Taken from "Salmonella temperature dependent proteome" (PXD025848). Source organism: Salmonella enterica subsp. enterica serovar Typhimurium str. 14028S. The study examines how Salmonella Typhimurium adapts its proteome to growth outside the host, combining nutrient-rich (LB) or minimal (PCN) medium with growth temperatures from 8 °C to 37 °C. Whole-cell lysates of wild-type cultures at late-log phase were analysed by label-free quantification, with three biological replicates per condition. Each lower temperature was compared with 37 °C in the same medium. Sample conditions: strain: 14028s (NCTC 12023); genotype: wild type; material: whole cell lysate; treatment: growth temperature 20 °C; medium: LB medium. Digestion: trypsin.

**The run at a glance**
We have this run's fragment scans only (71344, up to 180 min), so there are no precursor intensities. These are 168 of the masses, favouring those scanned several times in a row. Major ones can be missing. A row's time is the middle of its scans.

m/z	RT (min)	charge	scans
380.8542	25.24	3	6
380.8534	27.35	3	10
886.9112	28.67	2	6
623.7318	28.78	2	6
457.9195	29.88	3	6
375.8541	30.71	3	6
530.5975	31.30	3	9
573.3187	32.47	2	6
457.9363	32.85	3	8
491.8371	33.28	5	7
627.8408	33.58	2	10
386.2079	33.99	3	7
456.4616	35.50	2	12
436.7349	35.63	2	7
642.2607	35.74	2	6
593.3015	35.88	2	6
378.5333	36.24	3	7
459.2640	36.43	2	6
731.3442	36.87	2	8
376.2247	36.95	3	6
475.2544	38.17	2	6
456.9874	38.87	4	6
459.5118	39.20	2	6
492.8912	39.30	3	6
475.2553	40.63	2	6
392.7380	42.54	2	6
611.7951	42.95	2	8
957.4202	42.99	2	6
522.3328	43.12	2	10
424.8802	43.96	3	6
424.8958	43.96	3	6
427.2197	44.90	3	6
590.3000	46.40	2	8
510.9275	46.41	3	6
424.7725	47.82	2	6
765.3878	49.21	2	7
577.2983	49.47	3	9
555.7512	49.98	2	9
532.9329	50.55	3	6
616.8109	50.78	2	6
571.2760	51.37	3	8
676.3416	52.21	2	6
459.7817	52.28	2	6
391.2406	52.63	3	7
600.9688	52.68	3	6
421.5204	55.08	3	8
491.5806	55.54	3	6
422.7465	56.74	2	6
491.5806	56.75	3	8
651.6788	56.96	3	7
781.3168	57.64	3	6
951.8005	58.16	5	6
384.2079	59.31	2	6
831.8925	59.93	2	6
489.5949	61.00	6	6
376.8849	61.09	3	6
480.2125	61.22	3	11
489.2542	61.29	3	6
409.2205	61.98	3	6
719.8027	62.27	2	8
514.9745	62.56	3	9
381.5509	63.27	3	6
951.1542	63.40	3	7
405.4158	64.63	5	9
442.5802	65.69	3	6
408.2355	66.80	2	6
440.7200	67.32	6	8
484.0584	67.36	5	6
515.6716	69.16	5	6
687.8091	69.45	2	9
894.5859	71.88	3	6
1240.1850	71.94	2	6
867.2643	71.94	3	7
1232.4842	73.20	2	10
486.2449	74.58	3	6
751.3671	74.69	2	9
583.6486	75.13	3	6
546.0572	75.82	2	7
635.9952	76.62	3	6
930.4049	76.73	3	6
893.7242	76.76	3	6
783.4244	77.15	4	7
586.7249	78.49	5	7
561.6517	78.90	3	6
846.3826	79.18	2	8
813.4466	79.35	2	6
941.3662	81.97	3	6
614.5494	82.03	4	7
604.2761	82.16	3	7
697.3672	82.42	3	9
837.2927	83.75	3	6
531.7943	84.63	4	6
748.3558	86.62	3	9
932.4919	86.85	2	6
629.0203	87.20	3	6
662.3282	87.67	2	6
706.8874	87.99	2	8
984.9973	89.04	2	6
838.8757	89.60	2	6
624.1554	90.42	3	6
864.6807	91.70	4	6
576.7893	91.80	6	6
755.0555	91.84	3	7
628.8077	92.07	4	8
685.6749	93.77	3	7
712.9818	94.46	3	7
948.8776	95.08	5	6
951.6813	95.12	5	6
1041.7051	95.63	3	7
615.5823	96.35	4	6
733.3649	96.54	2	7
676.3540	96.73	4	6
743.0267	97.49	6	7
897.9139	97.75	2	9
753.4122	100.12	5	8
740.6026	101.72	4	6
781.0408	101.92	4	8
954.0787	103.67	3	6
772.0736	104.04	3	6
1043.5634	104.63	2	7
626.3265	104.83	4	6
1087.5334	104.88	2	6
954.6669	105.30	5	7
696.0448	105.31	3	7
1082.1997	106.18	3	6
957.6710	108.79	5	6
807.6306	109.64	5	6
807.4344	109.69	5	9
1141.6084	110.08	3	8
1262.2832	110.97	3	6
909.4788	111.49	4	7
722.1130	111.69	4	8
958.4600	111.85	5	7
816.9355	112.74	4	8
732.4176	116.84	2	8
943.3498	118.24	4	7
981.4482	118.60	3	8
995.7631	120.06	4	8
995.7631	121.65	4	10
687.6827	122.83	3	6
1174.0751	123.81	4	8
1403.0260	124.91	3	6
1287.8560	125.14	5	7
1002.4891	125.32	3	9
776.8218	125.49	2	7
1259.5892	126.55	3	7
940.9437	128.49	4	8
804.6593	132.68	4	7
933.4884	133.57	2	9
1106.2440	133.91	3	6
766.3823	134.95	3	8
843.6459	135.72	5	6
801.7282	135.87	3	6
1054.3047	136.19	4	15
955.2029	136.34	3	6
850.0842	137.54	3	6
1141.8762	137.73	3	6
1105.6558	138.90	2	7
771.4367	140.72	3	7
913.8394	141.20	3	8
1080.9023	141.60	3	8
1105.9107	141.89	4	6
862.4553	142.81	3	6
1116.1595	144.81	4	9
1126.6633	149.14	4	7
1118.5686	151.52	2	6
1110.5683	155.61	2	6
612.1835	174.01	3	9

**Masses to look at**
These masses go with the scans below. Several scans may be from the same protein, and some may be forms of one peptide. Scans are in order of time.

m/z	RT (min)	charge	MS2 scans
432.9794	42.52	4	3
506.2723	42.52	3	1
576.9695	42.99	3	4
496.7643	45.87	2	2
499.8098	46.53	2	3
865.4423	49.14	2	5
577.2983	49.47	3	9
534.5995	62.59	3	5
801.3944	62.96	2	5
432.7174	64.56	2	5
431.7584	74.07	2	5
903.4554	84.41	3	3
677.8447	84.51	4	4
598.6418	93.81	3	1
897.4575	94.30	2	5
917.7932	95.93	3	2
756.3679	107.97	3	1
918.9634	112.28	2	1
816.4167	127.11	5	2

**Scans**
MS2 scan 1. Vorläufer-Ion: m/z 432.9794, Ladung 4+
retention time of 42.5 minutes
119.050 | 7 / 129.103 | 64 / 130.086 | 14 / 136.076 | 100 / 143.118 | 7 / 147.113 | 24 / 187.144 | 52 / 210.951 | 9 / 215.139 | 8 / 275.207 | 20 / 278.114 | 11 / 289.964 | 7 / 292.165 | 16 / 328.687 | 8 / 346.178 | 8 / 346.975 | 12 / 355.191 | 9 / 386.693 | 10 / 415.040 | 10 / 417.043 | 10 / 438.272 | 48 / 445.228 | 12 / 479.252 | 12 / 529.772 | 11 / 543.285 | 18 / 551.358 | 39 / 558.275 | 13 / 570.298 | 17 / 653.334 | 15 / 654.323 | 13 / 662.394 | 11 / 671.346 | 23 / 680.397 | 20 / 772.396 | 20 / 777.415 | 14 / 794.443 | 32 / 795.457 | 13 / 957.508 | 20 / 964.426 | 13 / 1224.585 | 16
Likeliest peptide: TLRENGTYNEIYKK
Confidence: 0.99
Alternatives: none
Assignments:
147.113 y1
275.207 y2
438.272 y3
551.358 y4
680.397 y5
794.443 y6
957.508 y7
479.252 y7++
529.772 y8++
543.285 y13+++
215.139 b2
671.346 b6
772.396 b7
129.103 y1-H2O
130.086 y1-NH3
662.394 y5-H2O
777.415 y6-NH3
653.334 b6-H2O
654.323 b6-NH3
187.144 a2
278.114 internal YN
292.165 internal YK
136.076 imm(Y)

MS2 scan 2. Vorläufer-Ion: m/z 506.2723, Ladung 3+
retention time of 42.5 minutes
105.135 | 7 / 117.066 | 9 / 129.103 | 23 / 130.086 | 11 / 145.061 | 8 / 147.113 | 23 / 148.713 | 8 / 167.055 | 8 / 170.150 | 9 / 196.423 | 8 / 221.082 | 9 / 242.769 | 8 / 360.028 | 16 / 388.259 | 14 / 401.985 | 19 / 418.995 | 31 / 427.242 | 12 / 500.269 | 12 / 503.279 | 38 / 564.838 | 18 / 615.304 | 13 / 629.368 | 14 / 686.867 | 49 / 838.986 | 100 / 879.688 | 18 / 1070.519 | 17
Likeliest peptide: GSDELREKVN(+0.98)GALK
Confidence: 0.90
Alternatives: none
Assignments:
147.113 y1
388.259 y4
503.279 y5
564.838 y10++
629.368 y11++
686.867 y12++
145.061 b2
129.103 y1-H2O
130.086 y1-NH3
117.066 a2
500.269 precursor-H2O+++

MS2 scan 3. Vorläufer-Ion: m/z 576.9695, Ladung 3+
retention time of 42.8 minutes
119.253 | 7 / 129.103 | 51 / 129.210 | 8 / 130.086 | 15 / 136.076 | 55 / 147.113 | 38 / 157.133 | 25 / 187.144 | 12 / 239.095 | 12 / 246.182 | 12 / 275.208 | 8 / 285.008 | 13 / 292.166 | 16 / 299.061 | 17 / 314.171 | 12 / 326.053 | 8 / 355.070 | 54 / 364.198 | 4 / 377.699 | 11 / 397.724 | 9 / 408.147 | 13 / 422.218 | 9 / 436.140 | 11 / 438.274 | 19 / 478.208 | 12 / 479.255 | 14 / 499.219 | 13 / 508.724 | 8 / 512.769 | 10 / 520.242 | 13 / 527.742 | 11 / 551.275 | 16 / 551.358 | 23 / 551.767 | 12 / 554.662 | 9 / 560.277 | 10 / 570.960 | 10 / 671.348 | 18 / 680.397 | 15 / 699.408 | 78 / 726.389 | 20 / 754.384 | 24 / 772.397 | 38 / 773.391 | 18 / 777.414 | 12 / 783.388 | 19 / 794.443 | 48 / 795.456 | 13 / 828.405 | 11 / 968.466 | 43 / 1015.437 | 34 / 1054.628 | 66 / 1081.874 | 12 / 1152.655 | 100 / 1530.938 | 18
The same neutral mass as scan 1, at another charge and at about the same time. The peaks in common include that scan's b7, y1, y2, y3, y4, y5, y6 and y7++.
Likeliest peptide: TLRENGTYNEIYKK
Confidence: 0.99
Alternatives: none
Assignments:
147.113 y1
275.208 y2
438.274 y3
551.358 y4
680.397 y5
794.443 y6
397.724 y6++
479.255 y7++
671.348 b6
772.397 b7
129.103 y1-H2O
130.086 y1-NH3
777.414 y6-NH3
754.384 b7-H2O
377.699 b7-H2O++
783.388 b13-NH3++
187.144 a2
570.960 precursor-H2O+++
520.242 internal YNEI
136.076 imm(Y)

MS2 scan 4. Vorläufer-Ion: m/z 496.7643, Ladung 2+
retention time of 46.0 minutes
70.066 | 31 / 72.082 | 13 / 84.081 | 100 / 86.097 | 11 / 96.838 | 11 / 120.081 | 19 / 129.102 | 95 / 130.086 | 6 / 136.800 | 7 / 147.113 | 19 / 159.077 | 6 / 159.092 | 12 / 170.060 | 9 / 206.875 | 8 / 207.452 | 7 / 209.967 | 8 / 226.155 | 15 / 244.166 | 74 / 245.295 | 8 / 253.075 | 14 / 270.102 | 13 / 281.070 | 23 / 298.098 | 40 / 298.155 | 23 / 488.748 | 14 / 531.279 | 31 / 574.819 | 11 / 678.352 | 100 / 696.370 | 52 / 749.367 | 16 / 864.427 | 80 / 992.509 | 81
Likeliest peptide: KWFGTEPK
Confidence: 0.99
Alternatives: none
Assignments:
147.113 y1
244.166 y2
531.279 y5
678.352 y6
864.427 y7
749.367 b6
129.102 y1-H2O
130.086 y1-NH3
226.155 y2-H2O
298.155 b2-NH3
159.077 internal GT
70.066 imm(P)
84.081 imm(K-NH3)
120.081 imm(F)
159.092 imm(W)

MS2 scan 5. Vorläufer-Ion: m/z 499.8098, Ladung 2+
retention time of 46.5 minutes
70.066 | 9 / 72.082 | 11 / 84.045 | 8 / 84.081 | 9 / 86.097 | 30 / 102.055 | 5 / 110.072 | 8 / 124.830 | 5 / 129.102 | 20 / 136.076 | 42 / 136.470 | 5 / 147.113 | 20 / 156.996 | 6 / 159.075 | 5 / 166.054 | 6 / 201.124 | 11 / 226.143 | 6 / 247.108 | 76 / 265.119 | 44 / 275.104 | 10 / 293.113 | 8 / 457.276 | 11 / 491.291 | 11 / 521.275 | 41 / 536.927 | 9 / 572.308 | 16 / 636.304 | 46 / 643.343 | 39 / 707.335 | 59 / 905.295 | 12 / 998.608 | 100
Likeliest peptide: no peptide assigned

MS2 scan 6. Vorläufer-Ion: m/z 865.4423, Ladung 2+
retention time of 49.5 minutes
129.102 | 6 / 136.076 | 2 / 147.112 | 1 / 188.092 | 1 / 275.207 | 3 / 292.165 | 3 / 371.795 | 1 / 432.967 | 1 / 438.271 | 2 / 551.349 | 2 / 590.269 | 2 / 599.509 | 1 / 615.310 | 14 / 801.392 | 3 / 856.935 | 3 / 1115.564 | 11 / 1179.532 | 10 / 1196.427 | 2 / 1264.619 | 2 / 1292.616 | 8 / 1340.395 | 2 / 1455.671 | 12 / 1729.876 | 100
Relative to scan 1, this peptide measures about 0.98 Da heavier. Shared peaks include that scan's y1, y2, y3 and y4.
Likeliest peptide: TLREN(+0.98)GTYNEIYKK
Confidence: 0.90
Alternatives: none
Assignments:
147.112 y1
275.207 y2
438.271 y3
551.349 y4
1115.564 y9
615.310 b5
1179.532 b10
590.269 b10++
1292.616 b11
1455.671 b12
129.102 y1-H2O
1264.619 a11
856.935 precursor-NH3++
1729.876 precursor
136.076 imm(Y)

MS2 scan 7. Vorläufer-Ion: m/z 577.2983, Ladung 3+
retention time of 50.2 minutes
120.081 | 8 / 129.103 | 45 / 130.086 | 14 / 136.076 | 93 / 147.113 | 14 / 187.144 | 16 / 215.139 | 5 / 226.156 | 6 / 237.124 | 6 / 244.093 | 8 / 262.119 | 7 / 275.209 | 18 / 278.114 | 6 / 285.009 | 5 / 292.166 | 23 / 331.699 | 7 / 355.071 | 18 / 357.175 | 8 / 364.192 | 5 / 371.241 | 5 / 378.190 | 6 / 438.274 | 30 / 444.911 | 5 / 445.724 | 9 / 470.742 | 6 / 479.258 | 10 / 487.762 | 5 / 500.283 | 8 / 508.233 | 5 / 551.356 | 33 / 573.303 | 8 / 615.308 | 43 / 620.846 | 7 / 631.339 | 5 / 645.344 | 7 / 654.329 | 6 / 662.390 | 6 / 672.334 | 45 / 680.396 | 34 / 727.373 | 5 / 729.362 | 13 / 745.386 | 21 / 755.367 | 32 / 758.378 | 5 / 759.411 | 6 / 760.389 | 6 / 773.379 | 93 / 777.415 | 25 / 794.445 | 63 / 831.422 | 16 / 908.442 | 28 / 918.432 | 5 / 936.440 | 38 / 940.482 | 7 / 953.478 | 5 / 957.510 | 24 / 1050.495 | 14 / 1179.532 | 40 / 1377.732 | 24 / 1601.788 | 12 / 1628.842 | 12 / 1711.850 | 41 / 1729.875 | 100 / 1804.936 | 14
The same neutral mass as scan 6, at another charge. The peaks in common include scan 6's b5, b10, y1, y2, y3 and y4.
Likeliest peptide: TLREN(+0.98)GTYNEIYKK
Confidence: 0.99
Alternatives: none
Assignments:
147.113 y1
275.209 y2
438.274 y3
551.356 y4
680.396 y5
794.445 y6
957.510 y7
479.258 y7++
758.378 y12++
1628.842 y13
215.139 b2
371.241 b3
500.283 b4
615.308 b5
672.334 b6
773.379 b7
936.440 b8
1050.495 b9
1179.532 b10
129.103 y1-H2O
130.086 y1-NH3
662.390 y5-H2O
331.699 y5-H2O++
777.415 y6-NH3
940.482 y7-NH3
470.742 y7-NH3++
654.329 b6-H2O
755.367 b7-H2O
378.190 b7-H2O++
918.432 b8-H2O
187.144 a2
745.386 a7
1729.875 precursor
244.093 internal NE
278.114 internal YN
292.166 internal YK
357.175 internal NEI
136.076 imm(Y)

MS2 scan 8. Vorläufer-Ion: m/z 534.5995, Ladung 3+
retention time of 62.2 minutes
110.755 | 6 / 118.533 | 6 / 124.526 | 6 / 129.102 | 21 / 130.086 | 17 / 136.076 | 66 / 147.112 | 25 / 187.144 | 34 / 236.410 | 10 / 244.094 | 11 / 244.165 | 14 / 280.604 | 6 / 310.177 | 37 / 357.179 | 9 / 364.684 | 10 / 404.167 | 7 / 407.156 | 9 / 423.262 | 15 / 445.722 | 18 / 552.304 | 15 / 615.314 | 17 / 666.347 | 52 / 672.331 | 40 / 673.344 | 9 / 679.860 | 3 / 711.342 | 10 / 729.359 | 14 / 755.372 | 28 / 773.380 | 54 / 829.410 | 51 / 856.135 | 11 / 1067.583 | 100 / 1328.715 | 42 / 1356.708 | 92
Relative to scan 6, this peptide measures about 128.09 Da lighter. The peaks in common include that scan's b5 and y1. Shifted by that mass: scan 6's y3 to 310.177 (y2 here), y4 to 423.262 (y3 here).
Likeliest peptide: TLREN(+0.98)GTYNEIYK
Confidence: 0.95
Alternatives: none
Assignments:
147.112 y1
310.177 y2
423.262 y3
552.304 y4
666.347 y5
829.410 y6
615.314 b5
672.331 b6
773.380 b7
129.102 y1-H2O
130.086 y1-NH3
755.372 b7-H2O
187.144 a2
244.094 internal NE
357.179 internal NEI
407.156 internal YNE
136.076 imm(Y)

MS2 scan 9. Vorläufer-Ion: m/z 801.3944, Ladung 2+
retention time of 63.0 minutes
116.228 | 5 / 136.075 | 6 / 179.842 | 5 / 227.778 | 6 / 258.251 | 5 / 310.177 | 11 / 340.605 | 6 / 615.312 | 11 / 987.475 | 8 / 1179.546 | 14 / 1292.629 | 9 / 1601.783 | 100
Relative to scan 6, the neutral mass is about 128.10 Da lighter. Shared peaks include that scan's b5, b10 and b11. Moved by the same mass: scan 6's y3 to 310.177 (y2 here), y9 to 987.475 (y8 here).
Likeliest peptide: TLREN(+0.98)GTYNEIYK
Confidence: 0.80
Alternatives: none
Assignments:
310.177 y2
987.475 y8
615.312 b5
1179.546 b10
1292.629 b11
1601.783 precursor
136.075 imm(Y)

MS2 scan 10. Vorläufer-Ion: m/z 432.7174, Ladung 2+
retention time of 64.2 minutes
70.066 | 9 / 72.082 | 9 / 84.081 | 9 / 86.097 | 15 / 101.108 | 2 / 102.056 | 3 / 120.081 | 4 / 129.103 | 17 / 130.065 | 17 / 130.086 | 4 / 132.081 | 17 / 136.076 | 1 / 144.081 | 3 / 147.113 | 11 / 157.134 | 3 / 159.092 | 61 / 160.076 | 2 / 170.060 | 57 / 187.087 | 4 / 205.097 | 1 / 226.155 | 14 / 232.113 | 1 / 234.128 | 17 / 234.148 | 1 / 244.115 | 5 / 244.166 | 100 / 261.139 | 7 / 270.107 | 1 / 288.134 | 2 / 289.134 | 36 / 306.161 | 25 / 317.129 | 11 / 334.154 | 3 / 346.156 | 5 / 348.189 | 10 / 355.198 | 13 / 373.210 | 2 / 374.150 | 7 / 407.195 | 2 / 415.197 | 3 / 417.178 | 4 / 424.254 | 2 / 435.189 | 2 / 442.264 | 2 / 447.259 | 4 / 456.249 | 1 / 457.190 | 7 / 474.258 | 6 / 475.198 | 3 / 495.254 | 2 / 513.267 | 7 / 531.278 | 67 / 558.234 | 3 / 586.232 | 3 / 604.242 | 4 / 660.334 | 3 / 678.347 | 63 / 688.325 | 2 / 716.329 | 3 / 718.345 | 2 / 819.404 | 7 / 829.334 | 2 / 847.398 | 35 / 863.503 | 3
Compared with scan 4, this peptide measures about 128.09 Da lighter. The peaks in common include that scan's y1, y2, y5 and y6.
Likeliest peptide: WFGTEPK
Confidence: 0.99
Alternatives: none
Assignments:
147.113 y1
244.166 y2
373.210 y3
474.258 y4
531.278 y5
678.347 y6
334.154 b2
129.103 y1-H2O
130.086 y1-NH3
226.155 y2-H2O
355.198 y3-H2O
456.249 y4-H2O
513.267 y5-H2O
660.334 y6-H2O
306.161 a2
205.097 internal FG
435.189 internal FGTE
70.066 imm(P)
84.081 imm(K-NH3)
101.108 imm(K)
102.056 imm(E)
120.081 imm(F)
159.092 imm(W)

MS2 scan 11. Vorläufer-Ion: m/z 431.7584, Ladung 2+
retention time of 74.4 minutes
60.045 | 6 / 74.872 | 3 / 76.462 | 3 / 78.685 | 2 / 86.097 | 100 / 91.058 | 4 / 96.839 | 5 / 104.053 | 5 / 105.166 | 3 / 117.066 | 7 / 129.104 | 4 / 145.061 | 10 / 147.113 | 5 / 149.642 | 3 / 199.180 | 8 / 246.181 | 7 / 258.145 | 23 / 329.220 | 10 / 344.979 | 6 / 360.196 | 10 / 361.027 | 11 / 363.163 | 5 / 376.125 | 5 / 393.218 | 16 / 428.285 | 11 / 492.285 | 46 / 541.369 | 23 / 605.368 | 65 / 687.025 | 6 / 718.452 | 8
Likeliest peptide: SGLLVM(+15.99)VK
Confidence: 0.99
Alternatives: none
Assignments:
147.113 y1
246.181 y2
393.218 y3
492.285 y4
605.368 y5
718.452 y6
145.061 b2
258.145 b3
129.104 y1-H2O
329.220 y3-CH4SO
428.285 y4-CH4SO
541.369 y5-CH4SO
60.045 a1
117.066 a2
360.196 internal LVM(+15.99)
86.097 imm(L/I)
104.053 imm(M)

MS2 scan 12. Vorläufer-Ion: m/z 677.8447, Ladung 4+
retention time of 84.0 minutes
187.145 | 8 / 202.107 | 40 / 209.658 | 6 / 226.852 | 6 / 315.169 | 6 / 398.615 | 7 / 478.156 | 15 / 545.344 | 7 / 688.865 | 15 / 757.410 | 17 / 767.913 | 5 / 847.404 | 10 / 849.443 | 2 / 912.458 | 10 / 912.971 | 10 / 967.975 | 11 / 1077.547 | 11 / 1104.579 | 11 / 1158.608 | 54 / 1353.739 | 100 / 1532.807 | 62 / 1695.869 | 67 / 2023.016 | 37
Likeliest peptide: AVGESLEAQQYGVAFPKGSDELREK
Confidence: 0.90
Alternatives: none
Assignments:
545.344 y4
1158.608 y10
688.865 y12++
1532.807 y14
1695.869 y15
912.458 y16++
2023.016 y18
967.975 y17-NH3++

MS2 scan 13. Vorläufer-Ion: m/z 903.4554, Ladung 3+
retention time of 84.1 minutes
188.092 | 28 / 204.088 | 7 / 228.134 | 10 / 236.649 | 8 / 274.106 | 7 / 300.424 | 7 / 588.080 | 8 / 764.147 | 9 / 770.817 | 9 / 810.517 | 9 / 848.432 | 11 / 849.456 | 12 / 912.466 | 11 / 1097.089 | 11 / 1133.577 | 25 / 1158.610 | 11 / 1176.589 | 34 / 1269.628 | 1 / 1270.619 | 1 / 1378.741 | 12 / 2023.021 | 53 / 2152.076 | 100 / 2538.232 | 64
Same neutral mass as scan 12, at another charge and at about the same time. The peaks in common include scan 12's y10, y16++ and y18.
Likeliest peptide: AVGESLEAQQYGVAFPKGSDELREK
Confidence: 0.90
Alternatives: none
Assignments:
1158.610 y10
848.432 y15++
912.466 y16++
2023.021 y18
2152.076 y19
1176.589 y21++
2538.232 y23
1269.628 y23++
228.134 b3

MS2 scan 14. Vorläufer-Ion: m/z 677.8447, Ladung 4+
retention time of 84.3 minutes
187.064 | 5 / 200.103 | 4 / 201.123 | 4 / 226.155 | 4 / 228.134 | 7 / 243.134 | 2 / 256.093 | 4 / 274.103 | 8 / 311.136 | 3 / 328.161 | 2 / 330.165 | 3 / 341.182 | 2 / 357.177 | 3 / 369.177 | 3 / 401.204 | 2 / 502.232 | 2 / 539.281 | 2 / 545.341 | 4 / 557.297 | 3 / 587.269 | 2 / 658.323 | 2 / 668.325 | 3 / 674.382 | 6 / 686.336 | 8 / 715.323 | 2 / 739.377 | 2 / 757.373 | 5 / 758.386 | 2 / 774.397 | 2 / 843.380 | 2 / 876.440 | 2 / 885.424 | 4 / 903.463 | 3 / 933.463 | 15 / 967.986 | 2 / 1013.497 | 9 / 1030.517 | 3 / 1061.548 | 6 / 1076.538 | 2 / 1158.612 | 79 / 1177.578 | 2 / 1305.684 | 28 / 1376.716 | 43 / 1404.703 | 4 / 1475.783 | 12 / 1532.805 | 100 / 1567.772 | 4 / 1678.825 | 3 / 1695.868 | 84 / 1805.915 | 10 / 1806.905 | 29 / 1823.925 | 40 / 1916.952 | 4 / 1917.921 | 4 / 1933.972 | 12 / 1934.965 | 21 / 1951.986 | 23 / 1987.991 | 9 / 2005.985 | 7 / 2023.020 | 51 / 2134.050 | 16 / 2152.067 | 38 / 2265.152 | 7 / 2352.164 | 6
The same precursor as scan 12 and at about the same time. Shared peaks include scan 12's y4, y10, y14, y15 and y18.
Likeliest peptide: AVGESLEAQQYGVAFPKGSDELREK
Confidence: 0.99
Alternatives: none
Assignments:
545.341 y4
674.382 y5
876.440 y7
933.463 y8
1158.612 y10
1305.684 y11
1376.716 y12
1475.783 y13
1532.805 y14
1695.868 y15
1823.925 y16
1951.986 y17
2023.020 y18
2152.067 y19
1076.538 y19++
2265.152 y20
2352.164 y21
228.134 b3
357.177 b4
557.297 b6
686.336 b7
757.373 b8
885.424 b9
1013.497 b10
758.386 y14-NH3++
1805.915 y16-H2O
1806.905 y16-NH3
903.463 y16-H2O++
1933.972 y17-H2O
1934.965 y17-NH3
967.986 y17-NH3++
2005.985 y18-NH3
2134.050 y19-H2O
539.281 b6-H2O
668.325 b7-H2O
200.103 internal AQ
201.123 internal SL
226.155 internal PK
243.134 internal LE
256.093 internal GES-H2O
274.103 internal GES
328.161 internal AQQ
330.165 internal ESL
401.204 internal SLEA

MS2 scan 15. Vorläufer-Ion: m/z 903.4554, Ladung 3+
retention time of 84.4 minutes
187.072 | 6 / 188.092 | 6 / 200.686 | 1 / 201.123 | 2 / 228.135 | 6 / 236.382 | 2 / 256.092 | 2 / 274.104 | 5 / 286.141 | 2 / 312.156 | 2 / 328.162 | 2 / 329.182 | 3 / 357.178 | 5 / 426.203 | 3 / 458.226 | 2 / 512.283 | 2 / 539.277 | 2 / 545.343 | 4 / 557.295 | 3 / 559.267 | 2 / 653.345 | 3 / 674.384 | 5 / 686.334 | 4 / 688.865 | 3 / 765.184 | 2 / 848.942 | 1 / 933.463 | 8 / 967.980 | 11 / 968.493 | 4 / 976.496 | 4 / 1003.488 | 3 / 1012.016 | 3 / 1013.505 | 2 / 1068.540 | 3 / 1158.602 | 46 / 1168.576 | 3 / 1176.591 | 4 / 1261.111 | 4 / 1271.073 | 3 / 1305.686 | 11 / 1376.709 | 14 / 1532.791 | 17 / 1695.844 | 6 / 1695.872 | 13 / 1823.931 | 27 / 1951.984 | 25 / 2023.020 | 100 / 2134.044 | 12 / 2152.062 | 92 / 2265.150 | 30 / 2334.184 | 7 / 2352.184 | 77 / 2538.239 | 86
The same precursor as scan 13 and at about the same time. The peaks in common include scan 13's b3, y10, y18, y19, y21++ and y23.
Likeliest peptide: AVGESLEAQQYGVAFPKGSDELREK
Confidence: 0.99
Alternatives: none
Assignments:
545.343 y4
674.384 y5
933.463 y8
1158.602 y10
1305.686 y11
653.345 y11++
1376.709 y12
688.865 y12++
1532.791 y14
1695.872 y15
1823.931 y16
1951.984 y17
976.496 y17++
2023.020 y18
1012.016 y18++
2152.062 y19
2265.150 y20
2352.184 y21
1176.591 y21++
2538.239 y23
228.135 b3
357.178 b4
557.295 b6
686.334 b7
1013.505 b10
329.182 y5-NH3++
458.226 y8-H2O++
967.980 y17-NH3++
1003.488 y18-NH3++
2134.044 y19-H2O
2334.184 y21-H2O
1261.111 y23-NH3++
426.203 b5-H2O
539.277 b6-H2O
187.072 internal GE
201.123 internal SL
256.092 internal GES-H2O
274.104 internal GES
286.141 internal VGE
328.162 internal AQQ

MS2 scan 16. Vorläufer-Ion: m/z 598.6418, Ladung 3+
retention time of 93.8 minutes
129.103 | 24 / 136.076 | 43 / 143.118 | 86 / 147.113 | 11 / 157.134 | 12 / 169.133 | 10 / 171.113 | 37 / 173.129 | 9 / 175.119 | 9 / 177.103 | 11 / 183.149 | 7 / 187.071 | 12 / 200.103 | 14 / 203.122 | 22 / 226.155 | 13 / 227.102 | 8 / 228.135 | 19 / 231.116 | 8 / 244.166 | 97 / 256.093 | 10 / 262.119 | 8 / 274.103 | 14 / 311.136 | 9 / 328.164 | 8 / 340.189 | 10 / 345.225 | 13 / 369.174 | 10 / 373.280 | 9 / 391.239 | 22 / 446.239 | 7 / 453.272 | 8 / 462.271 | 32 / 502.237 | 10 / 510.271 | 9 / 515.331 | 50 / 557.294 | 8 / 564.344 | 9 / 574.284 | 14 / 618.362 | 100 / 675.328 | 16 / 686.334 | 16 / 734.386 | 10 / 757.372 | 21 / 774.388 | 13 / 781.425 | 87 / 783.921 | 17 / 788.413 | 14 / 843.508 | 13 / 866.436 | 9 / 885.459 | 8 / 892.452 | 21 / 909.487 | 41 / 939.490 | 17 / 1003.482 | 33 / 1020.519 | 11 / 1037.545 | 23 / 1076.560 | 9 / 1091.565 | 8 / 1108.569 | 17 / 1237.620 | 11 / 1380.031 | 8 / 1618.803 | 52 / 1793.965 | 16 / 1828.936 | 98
Compared with scan 13, this peptide measures about 914.44 Da lighter. Recurring here: that scan's b3. Moved by the same mass: that scan's y10 to 244.166 (y2 here), y18 to 1108.569 (y10 here), y19 to 1237.620 (y11 here).
Likeliest peptide: AVGESLEAQQYGVAFPK
Confidence: 0.99
Alternatives: none
Assignments:
147.113 y1
244.166 y2
391.239 y3
462.271 y4
618.362 y6
781.425 y7
909.487 y8
1037.545 y9
1108.569 y10
1237.620 y11
171.113 b2
228.135 b3
557.294 b6
686.334 b7
757.372 b8
129.103 y1-H2O
226.155 y2-H2O
892.452 y8-NH3
1020.519 y9-NH3
1091.565 y10-NH3
143.118 a2
187.071 internal GE
200.103 internal AQ
256.093 internal GES-H2O
274.103 internal GES
328.164 internal AQQ
136.076 imm(Y)

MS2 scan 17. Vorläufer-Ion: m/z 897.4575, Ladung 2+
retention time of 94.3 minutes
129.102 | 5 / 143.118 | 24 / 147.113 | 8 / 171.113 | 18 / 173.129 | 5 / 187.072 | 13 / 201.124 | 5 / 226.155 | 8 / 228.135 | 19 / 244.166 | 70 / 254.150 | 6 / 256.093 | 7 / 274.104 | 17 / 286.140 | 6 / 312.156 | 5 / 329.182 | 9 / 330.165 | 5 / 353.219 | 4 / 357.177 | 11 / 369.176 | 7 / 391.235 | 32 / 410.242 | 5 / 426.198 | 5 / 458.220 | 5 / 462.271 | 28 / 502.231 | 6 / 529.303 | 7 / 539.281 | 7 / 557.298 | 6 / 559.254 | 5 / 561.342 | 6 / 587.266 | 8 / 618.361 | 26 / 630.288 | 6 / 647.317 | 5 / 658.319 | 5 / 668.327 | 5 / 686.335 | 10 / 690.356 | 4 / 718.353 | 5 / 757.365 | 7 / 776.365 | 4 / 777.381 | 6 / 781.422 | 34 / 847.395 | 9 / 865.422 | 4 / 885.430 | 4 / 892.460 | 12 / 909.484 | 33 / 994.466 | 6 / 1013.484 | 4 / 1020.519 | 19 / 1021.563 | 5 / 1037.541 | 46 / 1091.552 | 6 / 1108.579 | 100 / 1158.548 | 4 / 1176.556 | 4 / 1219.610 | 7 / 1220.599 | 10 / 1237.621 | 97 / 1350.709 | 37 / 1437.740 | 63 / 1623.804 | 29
The same neutral mass as scan 16, in a different charge state and at about the same time. The peaks in common include that scan's y3, y4, y6, y7, y8, y9, y10 and y11.
Likeliest peptide: AVGESLEAQQYGVAFPK
Confidence: 0.99
Alternatives: none
Assignments:
147.113 y1
244.166 y2
391.235 y3
462.271 y4
561.342 y5
618.361 y6
781.422 y7
909.484 y8
1037.541 y9
1108.579 y10
1237.621 y11
1350.709 y12
1437.740 y13
1623.804 y15
171.113 b2
228.135 b3
357.177 b4
557.298 b6
686.335 b7
885.430 b9
1013.484 b10
1176.556 b11
129.102 y1-H2O
226.155 y2-H2O
892.460 y8-NH3
1020.519 y9-NH3
1091.552 y10-NH3
1219.610 y11-H2O
1220.599 y11-NH3
426.198 b5-H2O
539.281 b6-H2O
668.327 b7-H2O
1158.548 b11-H2O
143.118 a2
329.182 a4
173.129 internal SL-CO
187.072 internal GE
201.124 internal SL
256.093 internal GES-H2O
274.104 internal GES
286.140 internal VGE
312.156 internal ESL-H2O
330.165 internal ESL

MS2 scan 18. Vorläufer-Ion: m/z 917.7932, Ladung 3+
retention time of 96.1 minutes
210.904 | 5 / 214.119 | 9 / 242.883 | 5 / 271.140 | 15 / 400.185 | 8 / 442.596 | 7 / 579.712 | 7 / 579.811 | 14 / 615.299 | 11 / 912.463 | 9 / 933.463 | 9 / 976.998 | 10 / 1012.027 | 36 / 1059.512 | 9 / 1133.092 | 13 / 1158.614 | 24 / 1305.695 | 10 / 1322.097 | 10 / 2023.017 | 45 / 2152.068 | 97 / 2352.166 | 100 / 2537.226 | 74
Likeliest peptide: (+43.01)-AVGESLEAQQYGVAFPKGSDELREK
Confidence: 0.40
Alternatives: none
Assignments:
933.463 y8
1158.614 y10
579.811 y10++
1305.695 y11
912.463 y16++
2023.017 y18
1012.027 y18++
2152.068 y19
1133.092 y20++
2352.166 y21
214.119 b2
271.140 b3
400.185 b4

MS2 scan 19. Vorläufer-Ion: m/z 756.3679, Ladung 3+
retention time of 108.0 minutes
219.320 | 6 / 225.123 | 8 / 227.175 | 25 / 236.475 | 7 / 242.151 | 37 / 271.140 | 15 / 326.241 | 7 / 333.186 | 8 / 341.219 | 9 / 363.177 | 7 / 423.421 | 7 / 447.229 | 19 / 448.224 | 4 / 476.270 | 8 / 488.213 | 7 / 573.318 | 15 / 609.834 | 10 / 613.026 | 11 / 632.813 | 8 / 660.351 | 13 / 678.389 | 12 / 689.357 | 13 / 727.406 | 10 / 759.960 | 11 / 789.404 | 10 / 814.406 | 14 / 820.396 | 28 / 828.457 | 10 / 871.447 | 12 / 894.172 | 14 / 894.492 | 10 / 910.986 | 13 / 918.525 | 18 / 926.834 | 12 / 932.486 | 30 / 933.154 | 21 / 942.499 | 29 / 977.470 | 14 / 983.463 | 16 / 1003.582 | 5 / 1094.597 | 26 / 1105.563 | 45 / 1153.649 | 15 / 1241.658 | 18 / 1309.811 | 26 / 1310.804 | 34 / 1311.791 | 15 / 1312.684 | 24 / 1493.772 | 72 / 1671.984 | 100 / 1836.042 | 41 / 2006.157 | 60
Likeliest peptide: DLRQFPNIDNAYMELGTNR
Confidence: 0.90
Alternatives: none
Assignments:
447.229 y4
689.357 y6
820.396 y7
983.463 y8
660.351 b5
871.447 b7
Apparently also in the isolation window: IQVTGSEGELGIYPGHAPLLTAIKPGMIR (4+, m/z 755.42): b2 242.151, b3 341.219, y5 573.318, y12 1309.811, y16 1671.984

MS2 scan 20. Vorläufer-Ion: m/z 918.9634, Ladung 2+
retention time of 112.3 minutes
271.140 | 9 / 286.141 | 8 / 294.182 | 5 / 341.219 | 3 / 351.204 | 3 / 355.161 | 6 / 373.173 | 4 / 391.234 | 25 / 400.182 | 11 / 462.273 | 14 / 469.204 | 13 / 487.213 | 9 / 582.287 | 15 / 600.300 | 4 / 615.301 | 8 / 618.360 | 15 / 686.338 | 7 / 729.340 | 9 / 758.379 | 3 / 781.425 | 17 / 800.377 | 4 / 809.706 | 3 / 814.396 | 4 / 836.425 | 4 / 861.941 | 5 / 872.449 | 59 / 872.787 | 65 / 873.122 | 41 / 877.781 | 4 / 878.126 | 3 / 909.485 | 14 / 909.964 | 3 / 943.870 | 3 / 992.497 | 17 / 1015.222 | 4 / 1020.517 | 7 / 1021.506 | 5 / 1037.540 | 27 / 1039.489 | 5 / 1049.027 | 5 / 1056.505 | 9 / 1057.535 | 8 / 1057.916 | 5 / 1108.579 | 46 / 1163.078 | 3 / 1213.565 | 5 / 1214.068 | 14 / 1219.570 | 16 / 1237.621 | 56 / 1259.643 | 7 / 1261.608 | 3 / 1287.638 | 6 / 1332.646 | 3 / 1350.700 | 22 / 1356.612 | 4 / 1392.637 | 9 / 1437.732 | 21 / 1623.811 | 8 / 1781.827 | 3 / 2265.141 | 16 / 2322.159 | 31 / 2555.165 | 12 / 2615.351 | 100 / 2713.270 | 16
Compared with scan 16, this peptide measures about 43.01 Da heavier. Recurring here: that scan's y3, y4, y6, y7, y8, y9, y10 and y11. Moved by the same mass: that scan's b3 to 271.140, b6 to 600.300, b7 to 729.340, b8 to 800.377.
Likeliest peptide: (+43.01)-AVGESLEAQQYGVAFPK
Confidence: 0.85
Alternatives: none
Assignments:
391.234 y3
462.273 y4
618.360 y6
781.425 y7
909.485 y8
1037.540 y9
1108.579 y10
1237.621 y11
1350.700 y12
1437.732 y13
1623.811 y15
861.941 y16++
271.140 b3
400.182 b4
487.213 b5
600.300 b6
729.340 b7
800.377 b8
1056.505 b10
1219.570 b11
1020.517 y9-NH3
469.204 b5-H2O
582.287 b6-H2O
909.964 precursor-H2O++
286.141 internal VGE
373.173 internal VGES

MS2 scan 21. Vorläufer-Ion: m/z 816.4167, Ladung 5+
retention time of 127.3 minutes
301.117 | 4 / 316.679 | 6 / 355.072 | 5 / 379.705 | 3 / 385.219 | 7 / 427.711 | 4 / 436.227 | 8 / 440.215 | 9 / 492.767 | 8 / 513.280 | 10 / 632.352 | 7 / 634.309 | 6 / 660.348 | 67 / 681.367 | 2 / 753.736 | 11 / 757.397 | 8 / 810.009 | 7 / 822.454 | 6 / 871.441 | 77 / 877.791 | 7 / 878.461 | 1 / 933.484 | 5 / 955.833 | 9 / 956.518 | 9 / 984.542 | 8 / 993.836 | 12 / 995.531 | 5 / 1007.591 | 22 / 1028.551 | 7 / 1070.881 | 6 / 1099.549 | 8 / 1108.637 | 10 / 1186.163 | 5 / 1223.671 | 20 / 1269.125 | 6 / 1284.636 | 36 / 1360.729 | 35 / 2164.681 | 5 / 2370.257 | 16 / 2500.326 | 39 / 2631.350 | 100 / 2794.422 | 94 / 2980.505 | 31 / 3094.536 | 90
Against scan 19, this peptide measures about 1810.97 Da heavier. The peaks in common include that scan's b5 and b7. Shifted by that mass: that scan's y6 to 2500.326 (y22 here), y7 to 2631.350 (y23 here), y8 to 2794.422 (y24 here).
Likeliest peptide: DLRQFPNIDNAYMELGTNRADAVLHDTPNILYFIK
Confidence: 0.99
Alternatives: none
Assignments:
1007.591 y8
1108.637 y9
1223.671 y10
1360.729 y11
822.454 y14++
2500.326 y22
2631.350 y23
877.791 y23+++
2794.422 y24
955.833 y25+++
993.836 y26+++
3094.536 y27
385.219 b3
513.280 b4
660.348 b5
757.397 b6
871.441 b7
436.227 b7++
984.542 b8
492.767 b8++
1099.549 b9
1284.636 b11
427.711 b7-NH3++
634.309 b11-NH3++
632.352 a5
440.215 internal PNID

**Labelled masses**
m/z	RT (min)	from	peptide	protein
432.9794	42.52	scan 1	TLRENGTYNEIYKK	glnH
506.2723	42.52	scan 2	GSDELREKVN(+0.98)GALK	glnH
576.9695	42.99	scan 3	TLRENGTYNEIYKK	glnH
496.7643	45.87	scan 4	KWFGTEPK	glnH
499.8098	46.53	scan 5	no label	-
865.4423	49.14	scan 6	TLREN(+0.98)GTYNEIYKK	glnH
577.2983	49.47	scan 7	TLREN(+0.98)GTYNEIYKK	glnH
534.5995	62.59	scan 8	TLREN(+0.98)GTYNEIYK	glnH
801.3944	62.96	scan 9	TLREN(+0.98)GTYNEIYK (uncertain)	glnH, if the peptide is right
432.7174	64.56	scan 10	WFGTEPK	glnH
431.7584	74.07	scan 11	SGLLVM(+15.99)VK	glnH
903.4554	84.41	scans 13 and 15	AVGESLEAQQYGVAFPKGSDELREK	glnH
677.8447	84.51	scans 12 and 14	AVGESLEAQQYGVAFPKGSDELREK	glnH
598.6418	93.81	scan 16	AVGESLEAQQYGVAFPK	glnH
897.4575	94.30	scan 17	AVGESLEAQQYGVAFPK	glnH
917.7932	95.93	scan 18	(+43.01)-AVGESLEAQQYGVAFPKGSDELREK (only a guess)	glnH, if the peptide is right
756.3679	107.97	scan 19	DLRQFPNIDNAYMELGTNR	glnH
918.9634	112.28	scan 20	(+43.01)-AVGESLEAQQYGVAFPK	glnH
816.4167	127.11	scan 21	DLRQFPNIDNAYMELGTNRADAVLHDTPNILYFIK	glnH

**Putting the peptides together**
- Scans 1, 2, 3, 4, 6, 7, 8, 10, 11, 12, 13, 14, 15, 16, 17, 19, 20 and 21: 10 peptides of Glutamine-binding periplasmic protein (glnH, A0A0F6AYY7). These scans cover residues 110-117, 154-188 and 197-248 of its 248 residues. Scans 9 and 18 may belong here too.